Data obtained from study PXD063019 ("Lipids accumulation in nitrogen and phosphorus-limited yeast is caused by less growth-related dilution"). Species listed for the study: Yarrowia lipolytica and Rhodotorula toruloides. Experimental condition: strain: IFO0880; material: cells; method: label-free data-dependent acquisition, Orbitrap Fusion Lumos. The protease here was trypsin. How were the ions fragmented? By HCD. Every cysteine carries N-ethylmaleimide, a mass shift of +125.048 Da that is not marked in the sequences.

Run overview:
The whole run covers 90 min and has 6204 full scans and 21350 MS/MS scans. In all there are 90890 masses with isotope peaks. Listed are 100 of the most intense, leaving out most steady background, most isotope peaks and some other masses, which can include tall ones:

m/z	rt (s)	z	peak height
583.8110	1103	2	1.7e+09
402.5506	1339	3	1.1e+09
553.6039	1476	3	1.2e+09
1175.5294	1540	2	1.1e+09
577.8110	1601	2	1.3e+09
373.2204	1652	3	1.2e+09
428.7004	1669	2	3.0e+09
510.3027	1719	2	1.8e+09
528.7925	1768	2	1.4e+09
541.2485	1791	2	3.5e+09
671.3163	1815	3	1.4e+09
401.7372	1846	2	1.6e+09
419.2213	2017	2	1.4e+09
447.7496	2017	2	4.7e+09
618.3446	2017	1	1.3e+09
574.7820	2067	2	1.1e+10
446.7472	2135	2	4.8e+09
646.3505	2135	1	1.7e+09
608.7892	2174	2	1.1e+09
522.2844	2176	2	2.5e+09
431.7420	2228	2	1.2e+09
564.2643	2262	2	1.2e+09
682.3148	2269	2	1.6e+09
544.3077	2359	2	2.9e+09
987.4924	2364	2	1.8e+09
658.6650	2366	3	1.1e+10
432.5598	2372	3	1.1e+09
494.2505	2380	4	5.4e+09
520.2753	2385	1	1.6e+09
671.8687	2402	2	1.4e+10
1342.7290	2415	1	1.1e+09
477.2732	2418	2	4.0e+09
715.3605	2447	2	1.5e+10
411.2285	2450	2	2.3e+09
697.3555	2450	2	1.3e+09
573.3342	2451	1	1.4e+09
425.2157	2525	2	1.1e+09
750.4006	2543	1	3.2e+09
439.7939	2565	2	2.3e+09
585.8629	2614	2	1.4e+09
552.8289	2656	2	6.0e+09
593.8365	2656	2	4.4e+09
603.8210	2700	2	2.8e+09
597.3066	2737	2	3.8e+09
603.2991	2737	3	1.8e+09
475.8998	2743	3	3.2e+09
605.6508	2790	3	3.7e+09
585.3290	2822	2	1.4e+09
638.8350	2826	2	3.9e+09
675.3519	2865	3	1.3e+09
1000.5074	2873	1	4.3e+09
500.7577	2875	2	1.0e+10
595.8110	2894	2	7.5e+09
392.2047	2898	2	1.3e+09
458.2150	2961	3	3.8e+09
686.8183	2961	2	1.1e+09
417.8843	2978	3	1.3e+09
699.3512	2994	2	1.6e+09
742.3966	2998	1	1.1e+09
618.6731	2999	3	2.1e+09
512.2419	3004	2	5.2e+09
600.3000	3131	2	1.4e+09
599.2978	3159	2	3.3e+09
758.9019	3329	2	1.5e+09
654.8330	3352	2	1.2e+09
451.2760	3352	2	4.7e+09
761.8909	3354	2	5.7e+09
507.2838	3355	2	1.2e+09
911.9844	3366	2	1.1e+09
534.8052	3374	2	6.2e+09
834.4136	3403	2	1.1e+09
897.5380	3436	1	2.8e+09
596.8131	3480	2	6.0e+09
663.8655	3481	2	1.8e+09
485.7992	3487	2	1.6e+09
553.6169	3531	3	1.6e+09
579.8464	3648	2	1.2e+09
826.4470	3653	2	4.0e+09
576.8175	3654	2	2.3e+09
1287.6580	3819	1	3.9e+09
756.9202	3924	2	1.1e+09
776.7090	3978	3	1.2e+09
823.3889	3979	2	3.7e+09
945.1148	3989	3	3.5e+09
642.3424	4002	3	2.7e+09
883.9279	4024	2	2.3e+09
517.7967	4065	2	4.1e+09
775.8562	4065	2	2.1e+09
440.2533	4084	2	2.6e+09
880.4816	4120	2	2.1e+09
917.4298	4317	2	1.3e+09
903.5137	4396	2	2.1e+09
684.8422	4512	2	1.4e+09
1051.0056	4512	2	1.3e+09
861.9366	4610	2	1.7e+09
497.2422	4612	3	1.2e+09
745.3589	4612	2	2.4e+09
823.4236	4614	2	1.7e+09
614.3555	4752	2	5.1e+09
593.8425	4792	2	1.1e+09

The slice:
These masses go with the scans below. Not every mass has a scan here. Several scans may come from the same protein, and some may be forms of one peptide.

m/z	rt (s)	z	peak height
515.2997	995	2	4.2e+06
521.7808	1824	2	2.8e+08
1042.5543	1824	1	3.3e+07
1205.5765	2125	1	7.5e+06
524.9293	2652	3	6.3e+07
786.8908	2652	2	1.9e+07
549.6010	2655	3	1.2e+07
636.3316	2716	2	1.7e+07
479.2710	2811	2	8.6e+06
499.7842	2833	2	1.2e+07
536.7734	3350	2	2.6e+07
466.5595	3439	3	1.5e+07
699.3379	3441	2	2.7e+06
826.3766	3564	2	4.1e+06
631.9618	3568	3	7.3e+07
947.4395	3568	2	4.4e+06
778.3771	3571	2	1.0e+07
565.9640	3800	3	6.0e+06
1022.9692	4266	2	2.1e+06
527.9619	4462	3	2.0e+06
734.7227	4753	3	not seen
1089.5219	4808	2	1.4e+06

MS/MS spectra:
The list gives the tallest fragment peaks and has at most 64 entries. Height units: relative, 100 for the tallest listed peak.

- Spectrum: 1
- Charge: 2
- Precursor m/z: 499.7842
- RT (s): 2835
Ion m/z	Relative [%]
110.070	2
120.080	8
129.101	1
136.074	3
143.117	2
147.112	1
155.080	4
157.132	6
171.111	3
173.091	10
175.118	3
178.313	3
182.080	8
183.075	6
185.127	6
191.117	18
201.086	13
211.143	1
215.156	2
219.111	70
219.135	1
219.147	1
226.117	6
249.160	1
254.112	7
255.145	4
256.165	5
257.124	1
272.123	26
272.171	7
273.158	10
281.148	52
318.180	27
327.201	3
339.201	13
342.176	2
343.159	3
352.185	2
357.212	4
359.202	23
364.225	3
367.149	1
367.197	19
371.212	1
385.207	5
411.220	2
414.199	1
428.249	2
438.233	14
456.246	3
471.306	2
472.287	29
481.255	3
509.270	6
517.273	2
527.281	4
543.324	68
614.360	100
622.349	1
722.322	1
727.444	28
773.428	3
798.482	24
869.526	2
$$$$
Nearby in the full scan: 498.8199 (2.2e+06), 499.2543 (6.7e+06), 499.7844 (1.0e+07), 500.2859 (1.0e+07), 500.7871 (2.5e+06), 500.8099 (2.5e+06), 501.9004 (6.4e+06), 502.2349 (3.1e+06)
Plausible peptides:
1. EAALAALSPR	very high
Matched peaks: 157.132 (int. AL-CO), 173.091 (a2), 175.118 (y1), 183.075 (b2-H2O), 185.127 (int. AL), 201.086 (b2), 254.112 (b3-H2O), 255.145 (y2-NH3), 256.165 (int. AAL), 272.123 (b3), 272.171 (y2), 327.201 (int. AALA), 342.176 (y3-NH3), 357.212 (a4), 359.202 (y3), 364.225 (y7(2+)), 367.197 (b4-H2O), 385.207 (b4), 428.249 (a5), 438.233 (b5-H2O), 456.246 (b5), 472.287 (y4), 509.270 (b6-H2O), 527.281 (b6), 543.324 (y5), 614.360 (y6), 622.349 (b7-H2O), 727.444 (y7), 798.482 (y8)

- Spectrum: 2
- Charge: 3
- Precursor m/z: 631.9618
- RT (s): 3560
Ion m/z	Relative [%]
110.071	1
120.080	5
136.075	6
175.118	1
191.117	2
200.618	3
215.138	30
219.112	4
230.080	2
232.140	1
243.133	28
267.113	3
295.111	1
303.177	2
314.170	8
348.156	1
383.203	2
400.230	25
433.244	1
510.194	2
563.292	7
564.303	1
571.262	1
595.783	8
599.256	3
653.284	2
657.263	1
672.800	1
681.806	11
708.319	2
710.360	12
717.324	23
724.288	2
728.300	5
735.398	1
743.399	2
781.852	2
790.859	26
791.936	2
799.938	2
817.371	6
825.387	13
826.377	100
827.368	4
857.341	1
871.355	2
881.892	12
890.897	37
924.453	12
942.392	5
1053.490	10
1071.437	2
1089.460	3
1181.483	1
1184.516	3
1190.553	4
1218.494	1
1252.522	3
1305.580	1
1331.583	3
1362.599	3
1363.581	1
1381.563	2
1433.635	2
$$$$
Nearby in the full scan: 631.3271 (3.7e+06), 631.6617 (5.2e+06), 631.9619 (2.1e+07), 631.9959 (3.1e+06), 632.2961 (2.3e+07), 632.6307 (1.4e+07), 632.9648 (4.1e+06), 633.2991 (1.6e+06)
Plausible peptides:
1. IEAFAGDHEVDFYPAGR	very high
Matched peaks: 110.071 (immonium H), 120.080 (immonium F), 136.075 (immonium Y), 175.118 (y1), 191.117 (int. AF-CO), 200.618 (y4(2+)), 215.138 (a2), 219.112 (int. AF), 232.140 (y2), 243.133 (b2), 303.177 (y3), 314.170 (b3), 348.156 (int. EAF), 383.203 (y4-NH3), 400.230 (y4), 563.292 (y5), 595.783 (y10(2+)), 672.800 (y12-H2O(2+)), 681.806 (y12(2+)), 708.319 (y13-H2O(2+)), 710.360 (y6), 717.324 (y13(2+)), 781.852 (y14-H2O(2+)), 790.859 (y14(2+)), 817.371 (y15-H2O(2+)), 825.387 (y7), 826.377 (y15(2+)), 881.892 (y16-H2O(2+)), 890.897 (y16(2+)), 924.453 (y8), 1053.490 (y9), 1184.516 (b11), 1190.553 (y10), 1305.580 (y11), 1331.583 (b12), 1362.599 (y12), 1433.635 (y13)

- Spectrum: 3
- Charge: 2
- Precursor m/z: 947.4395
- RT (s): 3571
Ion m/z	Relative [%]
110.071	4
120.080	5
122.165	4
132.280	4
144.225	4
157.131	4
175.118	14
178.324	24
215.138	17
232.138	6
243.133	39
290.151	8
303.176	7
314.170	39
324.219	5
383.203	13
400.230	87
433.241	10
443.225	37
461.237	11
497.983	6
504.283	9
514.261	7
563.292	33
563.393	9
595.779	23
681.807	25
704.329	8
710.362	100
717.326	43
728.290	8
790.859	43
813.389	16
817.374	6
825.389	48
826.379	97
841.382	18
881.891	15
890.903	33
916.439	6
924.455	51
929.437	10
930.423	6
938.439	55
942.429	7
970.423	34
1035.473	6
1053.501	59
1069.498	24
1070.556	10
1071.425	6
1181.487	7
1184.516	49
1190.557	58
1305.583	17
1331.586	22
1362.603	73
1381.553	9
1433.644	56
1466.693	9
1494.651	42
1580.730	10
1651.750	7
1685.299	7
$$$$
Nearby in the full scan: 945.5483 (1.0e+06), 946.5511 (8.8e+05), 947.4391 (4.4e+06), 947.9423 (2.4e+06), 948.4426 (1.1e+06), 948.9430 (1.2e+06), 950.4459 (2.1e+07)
The same neutral mass as scan 2, in a different charge state and at about the same time. The peaks in common include scan 2's y11, y12, y12(2+), y13, y13(2+), y14(2+), y15(2+) and y16(2+).
Plausible peptides:
1. IEAFAGDHEVDFYPAGR	very high
Matched peaks: 110.071 (immonium H), 120.080 (immonium F), 175.118 (y1), 215.138 (a2), 232.138 (y2), 243.133 (b2), 290.151 (int. AFA), 303.176 (y3), 314.170 (b3), 383.203 (y4-NH3), 400.230 (y4), 433.241 (a4), 443.225 (b4-H2O), 461.237 (b4), 514.261 (b5-H2O), 563.292 (y5), 595.779 (y10(2+)), 681.807 (y12(2+)), 704.329 (b7), 710.362 (y6), 717.326 (y13(2+)), 790.859 (y14(2+)), 813.389 (a8), 817.374 (y15-H2O(2+)), 825.389 (y7), 826.379 (y15(2+)), 841.382 (b8), 881.891 (y16-H2O(2+)), 890.903 (y16(2+)), 924.455 (y8), 938.439 (precursor-H2O(2+)), 942.429 (a9), 970.423 (b9), 1053.501 (y9), 1069.498 (b10), 1184.516 (b11), 1190.557 (y10), 1305.583 (y11), 1331.586 (b12), 1362.603 (y12), 1433.644 (y13), 1494.651 (b13), 1651.750 (y15)

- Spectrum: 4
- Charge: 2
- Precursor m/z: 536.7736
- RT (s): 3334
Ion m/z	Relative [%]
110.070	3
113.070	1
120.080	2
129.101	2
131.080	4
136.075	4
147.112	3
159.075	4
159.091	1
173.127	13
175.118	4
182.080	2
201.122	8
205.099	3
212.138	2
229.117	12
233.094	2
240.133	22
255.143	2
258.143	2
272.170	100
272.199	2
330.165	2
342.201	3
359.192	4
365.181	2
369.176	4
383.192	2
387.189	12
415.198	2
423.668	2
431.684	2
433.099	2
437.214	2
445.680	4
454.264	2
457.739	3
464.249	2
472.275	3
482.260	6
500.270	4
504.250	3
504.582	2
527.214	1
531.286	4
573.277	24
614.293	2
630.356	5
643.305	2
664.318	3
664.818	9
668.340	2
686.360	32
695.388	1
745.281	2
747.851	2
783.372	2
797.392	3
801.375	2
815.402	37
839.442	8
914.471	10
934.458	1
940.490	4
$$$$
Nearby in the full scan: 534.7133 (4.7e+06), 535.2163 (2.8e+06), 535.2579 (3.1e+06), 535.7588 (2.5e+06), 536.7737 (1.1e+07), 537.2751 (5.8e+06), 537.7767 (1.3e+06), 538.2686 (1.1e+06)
Plausible peptides:
1. GTVELWDPR	very high
Matched peaks: 131.080 (a2), 159.075 (b2), 159.091 (immonium W), 173.127 (int. TV-CO), 175.118 (y1), 201.122 (int. TV), 229.117 (int. VE), 240.133 (b3-H2O), 255.143 (y2-NH3), 258.143 (b3), 272.170 (y2), 330.165 (int. TVE), 342.201 (int. VEL), 359.192 (a4), 369.176 (b4-H2O), 387.189 (b4), 415.198 (int. LWD), 457.739 (y7(2+)), 472.275 (a5), 482.260 (b5-H2O), 500.270 (b5), 573.277 (y4), 668.340 (b6-H2O), 783.372 (b7-H2O), 797.392 (y6-H2O), 801.375 (b7), 815.402 (y6), 914.471 (y7)

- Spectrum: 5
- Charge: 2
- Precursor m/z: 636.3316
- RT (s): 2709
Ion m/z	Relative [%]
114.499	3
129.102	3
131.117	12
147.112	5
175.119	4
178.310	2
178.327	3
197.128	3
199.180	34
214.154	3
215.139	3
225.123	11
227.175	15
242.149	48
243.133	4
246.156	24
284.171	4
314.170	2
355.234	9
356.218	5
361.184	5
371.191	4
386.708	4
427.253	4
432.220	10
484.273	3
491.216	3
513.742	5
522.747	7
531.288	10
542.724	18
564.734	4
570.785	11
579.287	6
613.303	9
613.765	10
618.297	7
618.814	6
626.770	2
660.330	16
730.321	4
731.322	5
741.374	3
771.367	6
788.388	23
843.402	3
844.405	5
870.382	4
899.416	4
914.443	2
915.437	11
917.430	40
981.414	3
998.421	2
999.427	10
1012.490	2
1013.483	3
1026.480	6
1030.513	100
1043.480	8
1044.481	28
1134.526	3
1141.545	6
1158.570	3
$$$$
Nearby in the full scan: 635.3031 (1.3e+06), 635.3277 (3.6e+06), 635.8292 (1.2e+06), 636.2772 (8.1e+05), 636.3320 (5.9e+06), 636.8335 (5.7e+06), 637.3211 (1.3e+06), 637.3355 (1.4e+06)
Plausible peptides:
1. IQLEQEVADAR	very high
Matched peaks: 175.119 (y1), 214.154 (a2), 215.139 (int. LE-CO), 225.123 (b2-NH3), 242.149 (b2), 243.133 (int. LE), 246.156 (y2), 355.234 (b3), 361.184 (y3), 371.191 (int. QLE), 432.220 (y4), 484.273 (b4), 531.288 (y5), 570.785 (y10-H2O(2+)), 660.330 (y6), 741.374 (b6), 771.367 (y7-NH3), 788.388 (y7), 899.416 (y8-H2O), 917.430 (y8), 1013.483 (y9-NH3), 1030.513 (y9), 1141.545 (y10-NH3), 1158.570 (y10)

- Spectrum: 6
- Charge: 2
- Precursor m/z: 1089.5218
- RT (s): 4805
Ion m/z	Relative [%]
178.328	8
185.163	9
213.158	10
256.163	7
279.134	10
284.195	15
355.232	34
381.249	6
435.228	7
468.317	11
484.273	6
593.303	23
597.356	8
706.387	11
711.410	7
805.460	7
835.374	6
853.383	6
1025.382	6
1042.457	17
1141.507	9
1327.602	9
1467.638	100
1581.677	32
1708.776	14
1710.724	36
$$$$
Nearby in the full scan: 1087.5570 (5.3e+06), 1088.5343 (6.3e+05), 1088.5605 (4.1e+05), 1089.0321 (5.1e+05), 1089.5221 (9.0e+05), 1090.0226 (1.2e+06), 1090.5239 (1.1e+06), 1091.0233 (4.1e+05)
Plausible peptides: not identified

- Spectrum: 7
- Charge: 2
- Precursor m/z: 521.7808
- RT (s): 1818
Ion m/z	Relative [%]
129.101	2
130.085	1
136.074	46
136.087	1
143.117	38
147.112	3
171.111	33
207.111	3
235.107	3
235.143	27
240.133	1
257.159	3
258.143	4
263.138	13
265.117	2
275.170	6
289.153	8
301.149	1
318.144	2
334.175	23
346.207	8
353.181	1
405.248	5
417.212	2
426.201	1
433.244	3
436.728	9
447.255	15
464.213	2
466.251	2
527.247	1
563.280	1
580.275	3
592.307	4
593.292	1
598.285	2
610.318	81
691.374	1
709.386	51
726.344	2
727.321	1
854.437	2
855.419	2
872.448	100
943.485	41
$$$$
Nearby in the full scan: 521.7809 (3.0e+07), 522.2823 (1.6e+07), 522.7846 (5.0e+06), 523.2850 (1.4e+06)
Plausible peptides:
1. VAYVYTAQK	very high
Matched peaks: 129.101 (y1-H2O), 130.085 (y1-NH3), 136.074 (immonium Y), 143.117 (a2), 147.112 (y1), 171.111 (b2), 207.111 (int. AY-CO), 235.107 (int. AY), 235.143 (int. YV-CO), 257.159 (y2-H2O), 258.143 (y2-NH3), 263.138 (int. YV), 265.117 (int. YT), 275.170 (y2), 301.149 (int. TAQ), 334.175 (b3), 346.207 (y3), 405.248 (a4), 426.201 (int. YVY), 433.244 (b4), 436.728 (y7(2+)), 447.255 (y4), 464.213 (int. YTAQ), 527.247 (int. YVYT), 592.307 (y5-H2O), 593.292 (y5-NH3), 610.318 (y5), 691.374 (y6-H2O), 709.386 (y6), 854.437 (y7-H2O), 855.419 (y7-NH3), 872.448 (y7), 943.485 (y8)

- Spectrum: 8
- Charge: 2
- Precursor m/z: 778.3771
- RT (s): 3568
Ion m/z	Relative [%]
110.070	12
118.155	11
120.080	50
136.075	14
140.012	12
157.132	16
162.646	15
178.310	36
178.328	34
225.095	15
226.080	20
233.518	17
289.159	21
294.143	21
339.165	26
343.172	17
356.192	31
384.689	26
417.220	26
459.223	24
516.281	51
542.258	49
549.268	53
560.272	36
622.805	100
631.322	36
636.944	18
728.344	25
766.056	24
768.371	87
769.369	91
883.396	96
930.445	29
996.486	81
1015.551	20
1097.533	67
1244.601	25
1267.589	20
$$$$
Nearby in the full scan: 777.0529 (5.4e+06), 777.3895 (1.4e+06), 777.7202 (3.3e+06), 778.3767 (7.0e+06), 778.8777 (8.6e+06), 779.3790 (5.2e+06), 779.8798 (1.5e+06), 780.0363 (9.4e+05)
Plausible peptides:
1. (pyro)-QTVFTLDHDVQNR	very high
Matched peaks: 110.070 (immonium H), 120.080 (immonium F), 289.159 (y2), 294.143 (b3-H2O), 384.689 (y6(2+)), 417.220 (y3), 459.223 (b4), 516.281 (y4), 542.258 (b5-H2O), 549.268 (y9(2+)), 560.272 (b5), 622.805 (y10(2+)), 631.322 (y5), 768.371 (y6), 769.369 (precursor-H2O(2+)), 883.396 (y7), 996.486 (y8), 1097.533 (y9), 1244.601 (y10), 1267.589 (b11)

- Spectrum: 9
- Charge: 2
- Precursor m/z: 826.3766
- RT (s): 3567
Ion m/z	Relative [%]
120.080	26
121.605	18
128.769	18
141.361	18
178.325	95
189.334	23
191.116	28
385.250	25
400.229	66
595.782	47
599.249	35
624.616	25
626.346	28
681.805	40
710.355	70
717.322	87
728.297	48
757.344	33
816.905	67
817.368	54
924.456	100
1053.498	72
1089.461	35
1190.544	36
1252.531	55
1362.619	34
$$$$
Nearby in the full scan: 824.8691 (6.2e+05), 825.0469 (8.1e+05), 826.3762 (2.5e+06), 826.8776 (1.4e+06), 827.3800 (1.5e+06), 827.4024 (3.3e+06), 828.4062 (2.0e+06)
Compared with scan 2, this peptide measures about 242.12 Da lighter. Shared peaks include that scan's y6, y8, y9, y10, y10(2+), y12, y12(2+) and y13(2+). Shifted by that mass: that scan's b12 to 1089.461 (b10 here).
Plausible peptides:
1. AFAGDHEVDFYPAGR	very high
Matched peaks: 120.080 (immonium F), 191.116 (a2), 400.229 (y4), 595.782 (y10(2+)), 599.249 (b6), 681.805 (y12(2+)), 710.355 (y6), 717.322 (y13(2+)), 728.297 (b7), 817.368 (precursor-H2O(2+)), 924.456 (y8), 1053.498 (y9), 1089.461 (b10), 1190.544 (y10), 1252.531 (b11), 1362.619 (y12)

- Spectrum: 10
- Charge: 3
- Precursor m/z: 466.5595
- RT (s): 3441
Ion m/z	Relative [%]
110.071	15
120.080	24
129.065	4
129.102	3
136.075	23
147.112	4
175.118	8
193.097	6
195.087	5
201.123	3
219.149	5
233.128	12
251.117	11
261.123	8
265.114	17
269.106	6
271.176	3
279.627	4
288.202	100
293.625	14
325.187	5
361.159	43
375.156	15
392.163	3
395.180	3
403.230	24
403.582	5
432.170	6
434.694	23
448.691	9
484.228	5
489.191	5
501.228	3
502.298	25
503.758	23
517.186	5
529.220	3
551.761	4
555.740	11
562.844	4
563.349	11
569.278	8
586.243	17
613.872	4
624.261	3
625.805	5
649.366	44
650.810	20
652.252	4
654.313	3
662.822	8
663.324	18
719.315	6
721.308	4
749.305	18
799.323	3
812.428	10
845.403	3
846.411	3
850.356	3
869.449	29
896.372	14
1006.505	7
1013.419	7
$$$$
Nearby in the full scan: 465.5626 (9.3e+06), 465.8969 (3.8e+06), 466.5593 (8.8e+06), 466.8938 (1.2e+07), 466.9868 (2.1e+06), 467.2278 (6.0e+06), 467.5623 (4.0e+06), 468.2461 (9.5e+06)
Plausible peptides:
1. PYMHGYFVDLR	very high
Matched peaks: 110.071 (immonium H), 120.080 (immonium F), 136.075 (immonium Y), 175.118 (y1), 195.087 (int. HG), 233.128 (a2), 261.123 (b2), 265.114 (b4(2+)), 269.106 (int. MH), 271.176 (y2-NH3), 288.202 (y2), 293.625 (b5(2+)), 325.187 (y5(2+)), 375.156 (b6(2+)), 392.163 (b3), 403.230 (y3), 432.170 (int. YMH), 448.691 (b7(2+)), 489.191 (int. YMHG), 501.228 (a4), 502.298 (y4), 503.758 (y8(2+)), 529.220 (b4), 555.740 (b9(2+)), 569.278 (y9(2+)), 586.243 (b5), 649.366 (y5), 650.810 (y10(2+)), 721.308 (a6), 749.305 (b6), 812.428 (y6), 869.449 (y7), 896.372 (b7), 1006.505 (y8)

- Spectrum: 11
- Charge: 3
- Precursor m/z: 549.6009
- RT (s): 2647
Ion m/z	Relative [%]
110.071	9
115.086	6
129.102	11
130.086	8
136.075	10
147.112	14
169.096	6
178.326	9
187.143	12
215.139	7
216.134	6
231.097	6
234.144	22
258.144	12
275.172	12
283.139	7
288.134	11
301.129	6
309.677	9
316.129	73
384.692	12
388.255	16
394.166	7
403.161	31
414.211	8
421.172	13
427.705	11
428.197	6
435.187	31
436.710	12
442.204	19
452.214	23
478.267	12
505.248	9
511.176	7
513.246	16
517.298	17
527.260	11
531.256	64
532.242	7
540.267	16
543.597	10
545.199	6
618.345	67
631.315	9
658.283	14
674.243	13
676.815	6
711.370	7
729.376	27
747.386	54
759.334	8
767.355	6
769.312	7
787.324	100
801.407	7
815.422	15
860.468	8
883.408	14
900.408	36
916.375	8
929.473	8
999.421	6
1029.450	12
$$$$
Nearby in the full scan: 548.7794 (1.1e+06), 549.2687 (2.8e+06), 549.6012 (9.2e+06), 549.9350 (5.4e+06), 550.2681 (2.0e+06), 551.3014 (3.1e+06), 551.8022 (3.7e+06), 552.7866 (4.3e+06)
Plausible peptides:
1. IYHEDELETELQK	very high
Matched peaks: 110.071 (immonium H), 129.102 (y1-H2O), 130.086 (y1-NH3), 136.075 (immonium Y), 147.112 (y1), 231.097 (int. ET), 258.144 (y2-NH3), 275.172 (y2), 301.129 (int. YH), 309.677 (y5(2+)), 388.255 (y3), 394.166 (b6(2+)), 414.211 (b3), 511.176 (int. HEDE), 517.298 (y4), 543.597 (precursor-H2O(3+)), 545.199 (int. YHED), 618.345 (y5), 658.283 (b5), 676.815 (y11-H2O(2+)), 729.376 (y6-H2O), 747.386 (y6), 759.334 (a6), 767.355 (y12(2+)), 769.312 (b6-H2O), 787.324 (b6), 860.468 (y7), 900.408 (b7), 1029.450 (b8)

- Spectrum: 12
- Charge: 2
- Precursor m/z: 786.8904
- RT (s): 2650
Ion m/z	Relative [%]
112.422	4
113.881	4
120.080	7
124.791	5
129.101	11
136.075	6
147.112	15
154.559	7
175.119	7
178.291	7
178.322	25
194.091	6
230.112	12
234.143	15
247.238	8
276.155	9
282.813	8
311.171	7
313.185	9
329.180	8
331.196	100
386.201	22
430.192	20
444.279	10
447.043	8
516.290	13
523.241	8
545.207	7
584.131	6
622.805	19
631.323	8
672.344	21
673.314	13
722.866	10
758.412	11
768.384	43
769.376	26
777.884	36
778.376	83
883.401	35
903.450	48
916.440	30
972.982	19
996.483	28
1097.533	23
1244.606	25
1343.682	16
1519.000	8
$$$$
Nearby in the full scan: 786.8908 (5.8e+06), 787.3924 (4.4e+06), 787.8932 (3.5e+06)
Compared with scan 8, this peptide measures about 17.03 Da heavier. The peaks in common include scan 8's y4, y5, y6, y7, y8, y9, y10 and y10(2+).
Plausible peptides:
1. QTVFTLDHDVQNR	very high
Matched peaks: 120.080 (immonium F), 175.119 (y1), 230.112 (b2), 311.171 (b3-H2O), 329.180 (b3), 516.290 (y4), 622.805 (y10(2+)), 631.323 (y5), 672.344 (y11(2+)), 722.866 (y12(2+)), 768.384 (y6), 777.884 (precursor-H2O(2+)), 778.376 (precursor-NH3(2+)), 883.401 (y7), 996.483 (y8), 1097.533 (y9), 1244.606 (y10), 1343.682 (y11)

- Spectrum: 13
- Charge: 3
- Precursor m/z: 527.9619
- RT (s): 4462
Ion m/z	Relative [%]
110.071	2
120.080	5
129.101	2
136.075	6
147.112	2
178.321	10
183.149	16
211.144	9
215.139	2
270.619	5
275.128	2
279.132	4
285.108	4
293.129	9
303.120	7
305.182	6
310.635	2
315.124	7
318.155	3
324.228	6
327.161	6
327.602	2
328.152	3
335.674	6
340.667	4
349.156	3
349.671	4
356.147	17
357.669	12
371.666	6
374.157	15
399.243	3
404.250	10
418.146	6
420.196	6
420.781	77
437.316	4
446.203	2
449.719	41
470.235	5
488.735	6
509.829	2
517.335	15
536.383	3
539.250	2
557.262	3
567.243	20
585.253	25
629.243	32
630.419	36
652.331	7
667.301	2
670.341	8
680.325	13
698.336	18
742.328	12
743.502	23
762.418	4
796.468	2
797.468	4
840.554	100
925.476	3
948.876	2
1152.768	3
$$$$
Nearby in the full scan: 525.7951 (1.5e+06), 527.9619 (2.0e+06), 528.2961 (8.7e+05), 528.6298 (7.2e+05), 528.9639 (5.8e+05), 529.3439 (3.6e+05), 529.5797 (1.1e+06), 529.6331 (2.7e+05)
Plausible peptides: unknown

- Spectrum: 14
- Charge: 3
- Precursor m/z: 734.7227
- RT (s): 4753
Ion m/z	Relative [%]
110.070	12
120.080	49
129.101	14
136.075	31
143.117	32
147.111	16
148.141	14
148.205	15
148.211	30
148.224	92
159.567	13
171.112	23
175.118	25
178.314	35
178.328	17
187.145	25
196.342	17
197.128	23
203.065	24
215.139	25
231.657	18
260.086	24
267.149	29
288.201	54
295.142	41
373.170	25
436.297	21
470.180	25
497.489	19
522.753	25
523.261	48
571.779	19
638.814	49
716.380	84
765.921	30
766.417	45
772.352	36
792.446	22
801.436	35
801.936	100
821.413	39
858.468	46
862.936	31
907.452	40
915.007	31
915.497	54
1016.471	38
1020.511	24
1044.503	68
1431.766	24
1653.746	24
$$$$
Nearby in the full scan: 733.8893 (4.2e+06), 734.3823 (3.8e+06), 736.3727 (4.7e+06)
Plausible peptides:
1. SDGLNLAVGTSTGHVLLYDLR via the M+1 peak	high
Matched peaks: 110.070 (immonium H), 136.075 (immonium Y), 175.118 (y1), 203.065 (b2), 260.086 (b3), 288.201 (y2), 373.170 (b4), 470.180 (b5-NH3), 716.380 (y13(2+)), 765.921 (y14(2+)), 766.417 (y14(2+) M+1), 792.446 (y6), 801.436 (y15(2+)), 801.936 (y15(2+) M+1), 915.007 (y17(2+)), 1431.766 (y13)

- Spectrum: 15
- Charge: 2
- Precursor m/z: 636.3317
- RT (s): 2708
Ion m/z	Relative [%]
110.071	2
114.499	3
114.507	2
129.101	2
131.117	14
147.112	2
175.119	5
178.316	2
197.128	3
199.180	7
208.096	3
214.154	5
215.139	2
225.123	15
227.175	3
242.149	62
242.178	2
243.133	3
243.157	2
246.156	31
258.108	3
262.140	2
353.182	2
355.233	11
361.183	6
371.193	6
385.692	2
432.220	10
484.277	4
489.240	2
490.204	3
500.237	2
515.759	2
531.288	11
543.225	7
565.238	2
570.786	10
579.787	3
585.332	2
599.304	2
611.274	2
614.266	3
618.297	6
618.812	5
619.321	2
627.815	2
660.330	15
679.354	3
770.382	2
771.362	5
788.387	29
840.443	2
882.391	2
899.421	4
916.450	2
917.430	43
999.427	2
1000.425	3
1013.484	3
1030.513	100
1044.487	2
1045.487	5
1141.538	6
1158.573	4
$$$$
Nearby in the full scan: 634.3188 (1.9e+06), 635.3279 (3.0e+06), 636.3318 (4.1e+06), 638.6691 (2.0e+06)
Same precursor as scan 5 and at about the same time. Shared peaks include that scan's y3, y4, y5, y6, y7, y8, y9 and y10.
Plausible peptides:
1. IQLEQEVADAR	very high
Matched peaks: 175.119 (y1), 214.154 (a2), 215.139 (int. LE-CO), 225.123 (b2-NH3), 242.149 (b2), 243.133 (int. LE), 246.156 (y2), 258.108 (int. EQ), 353.182 (int. QLE-H2O), 355.233 (b3), 361.183 (y3), 371.193 (int. QLE), 385.692 (y7-H2O(2+)), 432.220 (y4), 484.277 (b4), 500.237 (int. LEQE), 515.759 (y9(2+)), 531.288 (y5), 570.786 (y10-H2O(2+)), 579.787 (y10(2+)), 627.815 (precursor-NH3(2+)), 660.330 (y6), 770.382 (y7-H2O), 771.362 (y7-NH3), 788.387 (y7), 840.443 (b7), 899.421 (y8-H2O), 917.430 (y8), 1013.484 (y9-NH3), 1030.513 (y9), 1141.538 (y10-NH3), 1158.573 (y10)

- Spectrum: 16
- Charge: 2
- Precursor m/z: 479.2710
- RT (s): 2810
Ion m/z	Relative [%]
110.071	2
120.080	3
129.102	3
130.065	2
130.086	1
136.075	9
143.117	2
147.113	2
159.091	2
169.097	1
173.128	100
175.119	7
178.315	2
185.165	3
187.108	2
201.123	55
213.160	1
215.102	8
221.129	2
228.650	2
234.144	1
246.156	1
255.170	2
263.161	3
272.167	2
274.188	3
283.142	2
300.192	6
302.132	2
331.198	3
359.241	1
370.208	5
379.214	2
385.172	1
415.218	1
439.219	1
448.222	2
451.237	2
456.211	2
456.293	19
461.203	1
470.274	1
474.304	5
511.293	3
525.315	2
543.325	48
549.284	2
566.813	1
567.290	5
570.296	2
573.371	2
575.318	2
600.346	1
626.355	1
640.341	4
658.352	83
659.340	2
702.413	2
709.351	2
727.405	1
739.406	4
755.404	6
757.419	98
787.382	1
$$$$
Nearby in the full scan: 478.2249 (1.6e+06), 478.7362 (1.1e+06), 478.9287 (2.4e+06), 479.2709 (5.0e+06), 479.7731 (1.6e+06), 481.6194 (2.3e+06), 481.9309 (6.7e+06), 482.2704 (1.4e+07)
Plausible peptides:
1. SLVDSPLAR	very high
Matched peaks: 173.128 (a2), 175.119 (y1), 185.165 (int. LV-CO), 187.108 (int. VD-CO), 201.123 (b2), 213.160 (int. LV), 215.102 (int. VD), 228.650 (y4(2+)), 246.156 (y2), 263.161 (y5-H2O(2+)), 272.167 (y5(2+)), 300.192 (b3), 359.241 (y3), 370.208 (y7-H2O(2+)), 379.214 (y7(2+)), 415.218 (b4), 456.293 (y4), 525.315 (y5-H2O), 543.325 (y5), 640.341 (y6-H2O), 658.352 (y6), 739.406 (y7-H2O), 757.419 (y7)

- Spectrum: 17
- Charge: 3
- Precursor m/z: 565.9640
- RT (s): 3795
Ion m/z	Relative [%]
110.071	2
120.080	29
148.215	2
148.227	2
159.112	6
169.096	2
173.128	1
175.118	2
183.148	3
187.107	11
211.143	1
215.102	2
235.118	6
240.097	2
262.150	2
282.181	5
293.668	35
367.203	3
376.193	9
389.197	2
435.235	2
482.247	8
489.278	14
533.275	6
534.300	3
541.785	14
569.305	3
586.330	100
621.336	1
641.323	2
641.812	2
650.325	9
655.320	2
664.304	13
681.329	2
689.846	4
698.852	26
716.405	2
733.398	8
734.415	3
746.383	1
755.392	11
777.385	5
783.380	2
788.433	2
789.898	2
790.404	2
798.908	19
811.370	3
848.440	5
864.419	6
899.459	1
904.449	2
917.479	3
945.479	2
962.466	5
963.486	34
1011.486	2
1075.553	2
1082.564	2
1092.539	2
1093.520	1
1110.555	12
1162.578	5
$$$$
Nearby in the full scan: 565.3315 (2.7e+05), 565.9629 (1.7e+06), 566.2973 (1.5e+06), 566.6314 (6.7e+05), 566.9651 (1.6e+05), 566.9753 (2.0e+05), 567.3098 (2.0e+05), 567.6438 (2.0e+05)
Plausible peptides:
1. VSLPHSINDFPLNSR	very high
Matched peaks: 110.071 (immonium H), 120.080 (immonium F), 159.112 (a2), 169.096 (b2-H2O), 175.118 (y1), 183.148 (int. LP-CO), 187.107 (b2), 211.143 (int. LP), 235.118 (int. PH), 262.150 (y2), 282.181 (b3-H2O), 293.668 (y5(2+)), 367.203 (y6(2+)), 376.193 (y3), 435.235 (int. SLPH), 482.247 (b9(2+)), 489.278 (y4), 534.300 (b5), 569.305 (y5-NH3), 586.330 (y5), 621.336 (b6), 641.323 (y11-H2O(2+)), 641.812 (y11-NH3(2+)), 650.325 (y11(2+)), 664.304 (int. PHSIND), 689.846 (y12-H2O(2+)), 698.852 (y12(2+)), 716.405 (b7-H2O), 733.398 (y6), 734.415 (b7), 746.383 (y13-H2O(2+)), 755.392 (y13(2+)), 789.898 (y14-H2O(2+)), 790.404 (y14-H2O(2+) M+1), 798.908 (y14(2+)), 848.440 (precursor(2+)), 945.479 (b9-H2O), 962.466 (y8), 963.486 (b9), 1075.553 (y9), 1082.564 (a10), 1092.539 (b10-H2O), 1093.520 (b10-NH3), 1110.555 (b10), 1162.578 (y10)

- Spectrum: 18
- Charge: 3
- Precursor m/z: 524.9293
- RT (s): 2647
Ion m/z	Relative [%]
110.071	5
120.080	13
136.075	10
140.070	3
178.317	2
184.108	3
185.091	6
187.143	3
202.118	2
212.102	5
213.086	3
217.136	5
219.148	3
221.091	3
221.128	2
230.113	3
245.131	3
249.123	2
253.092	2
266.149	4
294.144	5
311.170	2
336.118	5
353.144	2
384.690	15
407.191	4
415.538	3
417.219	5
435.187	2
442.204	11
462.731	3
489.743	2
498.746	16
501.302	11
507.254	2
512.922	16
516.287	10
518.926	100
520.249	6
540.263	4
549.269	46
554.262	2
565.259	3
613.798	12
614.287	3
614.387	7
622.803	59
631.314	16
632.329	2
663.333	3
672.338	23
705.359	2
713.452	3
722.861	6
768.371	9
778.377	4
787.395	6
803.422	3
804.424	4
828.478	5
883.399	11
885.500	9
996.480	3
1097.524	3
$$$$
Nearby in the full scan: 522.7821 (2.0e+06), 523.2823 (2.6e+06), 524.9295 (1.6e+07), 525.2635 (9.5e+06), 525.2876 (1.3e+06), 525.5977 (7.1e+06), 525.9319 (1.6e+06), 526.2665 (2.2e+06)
Same neutral mass as scan 12, at another charge and at about the same time. Shared peaks include that scan's y5, y6, y7, y8, y9, y10(2+), y11(2+) and y12(2+).
Plausible peptides:
1. QTVFTLDHDVQNR	very high
Matched peaks: 110.071 (immonium H), 120.080 (immonium F), 202.118 (a2), 212.102 (b2-H2O), 213.086 (b2-NH3), 221.128 (int. FT-CO), 230.113 (b2), 249.123 (int. FT), 253.092 (int. DH), 311.170 (b3-H2O), 384.690 (y6(2+)), 415.538 (y10(3+)), 417.219 (y3), 442.204 (y7(2+)), 462.731 (b8-H2O(2+)), 489.743 (y8-H2O(2+)), 498.746 (y8(2+)), 516.287 (y4), 518.926 (precursor-H2O(3+)), 520.249 (b9-H2O(2+)), 540.263 (y9-H2O(2+)), 549.269 (y9(2+)), 613.798 (y10-H2O(2+)), 614.287 (y5-NH3), 622.803 (y10(2+)), 631.314 (y5), 663.333 (y11-H2O(2+)), 672.338 (y11(2+)), 722.861 (y12(2+)), 768.371 (y6), 787.395 (b7-H2O), 883.399 (y7), 996.480 (y8), 1097.524 (y9)

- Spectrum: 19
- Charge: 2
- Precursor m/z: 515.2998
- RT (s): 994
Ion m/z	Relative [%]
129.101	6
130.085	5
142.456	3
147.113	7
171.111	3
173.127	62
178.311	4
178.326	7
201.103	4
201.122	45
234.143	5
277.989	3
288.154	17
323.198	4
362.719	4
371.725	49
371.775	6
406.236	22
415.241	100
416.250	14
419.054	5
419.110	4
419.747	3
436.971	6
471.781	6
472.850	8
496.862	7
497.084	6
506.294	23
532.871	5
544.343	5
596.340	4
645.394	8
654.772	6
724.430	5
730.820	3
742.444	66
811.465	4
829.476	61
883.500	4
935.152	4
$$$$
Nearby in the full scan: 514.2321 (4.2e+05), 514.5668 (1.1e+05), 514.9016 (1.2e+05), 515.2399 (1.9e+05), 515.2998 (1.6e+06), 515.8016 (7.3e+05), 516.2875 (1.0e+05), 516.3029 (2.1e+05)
Plausible peptides:
1. SLSPTKPTAK	very high
Matched peaks: 129.101 (y1-H2O), 130.085 (y1-NH3), 147.113 (y1), 173.127 (a2), 201.122 (b2), 288.154 (b3), 323.198 (y6(2+)), 362.719 (y7-H2O(2+)), 371.725 (y7(2+)), 406.236 (y8-H2O(2+)), 415.241 (y8(2+)), 416.250 (y4), 471.781 (y9(2+)), 506.294 (precursor-H2O(2+)), 544.343 (y5), 596.340 (b6-H2O), 645.394 (y6), 724.430 (y7-H2O), 742.444 (y7), 811.465 (y8-H2O), 829.476 (y8), 883.500 (b9)

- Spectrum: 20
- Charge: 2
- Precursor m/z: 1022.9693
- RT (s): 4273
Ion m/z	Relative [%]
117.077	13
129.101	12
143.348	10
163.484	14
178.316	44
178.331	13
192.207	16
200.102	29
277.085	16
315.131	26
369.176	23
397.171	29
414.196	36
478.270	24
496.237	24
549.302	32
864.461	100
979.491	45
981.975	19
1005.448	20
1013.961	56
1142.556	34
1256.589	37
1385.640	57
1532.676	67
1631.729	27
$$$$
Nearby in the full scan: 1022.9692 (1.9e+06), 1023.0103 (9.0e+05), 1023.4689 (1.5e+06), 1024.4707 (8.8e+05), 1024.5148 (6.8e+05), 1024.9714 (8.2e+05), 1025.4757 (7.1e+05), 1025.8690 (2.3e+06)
Plausible peptides:
1. QADVVM(ox)ENYDPAFASIMK	very high
Matched peaks: 129.101 (y1-H2O), 200.102 (b2), 277.085 (int. M(ox)E), 315.131 (b3), 397.171 (b4-NH3), 414.196 (b4), 478.270 (y4), 496.237 (b5-NH3), 549.302 (y5), 864.461 (y8), 979.491 (y9), 1013.961 (precursor-H2O(2+)), 1142.556 (y10), 1256.589 (y11), 1385.640 (y12), 1532.676 (y13), 1631.729 (y14)

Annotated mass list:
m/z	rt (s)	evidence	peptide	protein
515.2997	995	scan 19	SLSPTKPTAK	FGENESH: predicted gene_2.1 protein (A0A0K3CCS8)
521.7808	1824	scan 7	VAYVYTAQK	60S ribosomal protein l33 (A0A511KE95)
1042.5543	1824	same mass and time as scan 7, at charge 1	VAYVYTAQK	60S ribosomal protein l33 (A0A511KE95)
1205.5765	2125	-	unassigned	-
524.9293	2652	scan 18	QTVFTLDHDVQNR	Homoaconitase, mitochondrial (A0A0K3CFR8)
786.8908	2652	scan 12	QTVFTLDHDVQNR	Homoaconitase, mitochondrial (A0A0K3CFR8)
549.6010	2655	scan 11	IYHEDELETELQK	FGENESH: predicted gene_2.1 protein (A0A0K3CCS8)
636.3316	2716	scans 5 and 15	IQLEQEVADAR	FGENESH: predicted gene_2.1 protein (A0A0K3CCS8)
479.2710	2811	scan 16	SLVDSPLAR	BY PROTMAP: gi|472586359|gb|EMS23887.1| 3'-5' exonuclease [Rhodosporidium toruloides NP11] gi|647397553|emb|CDR40663.1| RHTO0S05e05996g1_1 [Rhodosporidium toruloides] (A0A0K3CN08)
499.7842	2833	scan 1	EAALAALSPR	BY PROTMAP: gi|472586359|gb|EMS23887.1| 3'-5' exonuclease [Rhodosporidium toruloides NP11] gi|647397553|emb|CDR40663.1| RHTO0S05e05996g1_1 [Rhodosporidium toruloides] (A0A0K3CN08)
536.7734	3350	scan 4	GTVELWDPR	rRNA processing protein Enp2 (A0A511KK82)
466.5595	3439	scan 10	PYMHGYFVDLR	rRNA processing protein Enp2 (A0A511KK82)
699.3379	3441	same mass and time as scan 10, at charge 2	PYMHGYFVDLR	rRNA processing protein Enp2 (A0A511KK82)
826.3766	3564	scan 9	AFAGDHEVDFYPAGR	Homoaconitase, mitochondrial (A0A0K3CFR8)
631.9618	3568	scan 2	IEAFAGDHEVDFYPAGR	Homoaconitase, mitochondrial (A0A0K3CFR8)
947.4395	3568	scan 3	IEAFAGDHEVDFYPAGR	Homoaconitase, mitochondrial (A0A0K3CFR8)
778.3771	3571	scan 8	(pyro)-QTVFTLDHDVQNR	Homoaconitase, mitochondrial (A0A0K3CFR8)
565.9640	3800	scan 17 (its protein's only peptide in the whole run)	VSLPHSINDFPLNSR	beta-N-acetylhexosaminidase (A0A061AN32) (rests on one peptide)
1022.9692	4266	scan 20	QADVVM(ox)ENYDPAFASIMK	Homoaconitase, mitochondrial (A0A0K3CFR8)
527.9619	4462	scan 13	unassigned	-
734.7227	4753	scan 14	SDGLNLAVGTSTGHVLLYDLR via the M+1 peak	rRNA processing protein Enp2 (A0A511KK82)
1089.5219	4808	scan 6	unassigned	-

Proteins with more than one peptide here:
- Scans 1 and 16: 2 peptides of BY PROTMAP: gi|472586359|gb|EMS23887.1| 3'-5' exonuclease [Rhodosporidium toruloides NP11] gi|647397553|emb|CDR40663.1| RHTO0S05e05996g1_1 [Rhodosporidium toruloides] (FGENESH: predicted gene_12.103, A0A0K3CN08). These scans cover residues 628-636 and 657-666 of its 762 residues.
- Scans 2, 3, 8, 9, 12, 18 and 20: 4 peptides of Homoaconitase, mitochondrial (FGENESH: predicted gene_8.285, A0A0K3CFR8). These scans cover residues 85-97, 108-124 and 552-569 of its 727 residues.
- Scans 4, 10 and 14: 3 peptides of rRNA processing protein Enp2 (Rt10032_c09g3891, A0A511KK82). These scans cover residues 238-246, 297-317 and 466-476 of its 840 residues.
- Scans 5, 11, 15 and 19: 3 peptides of FGENESH: predicted gene_2.1 protein (FGENESH: predicted gene_2.1, A0A0K3CCS8). These scans cover residues 285-294, 690-700 and 969-981 of its 1085 residues.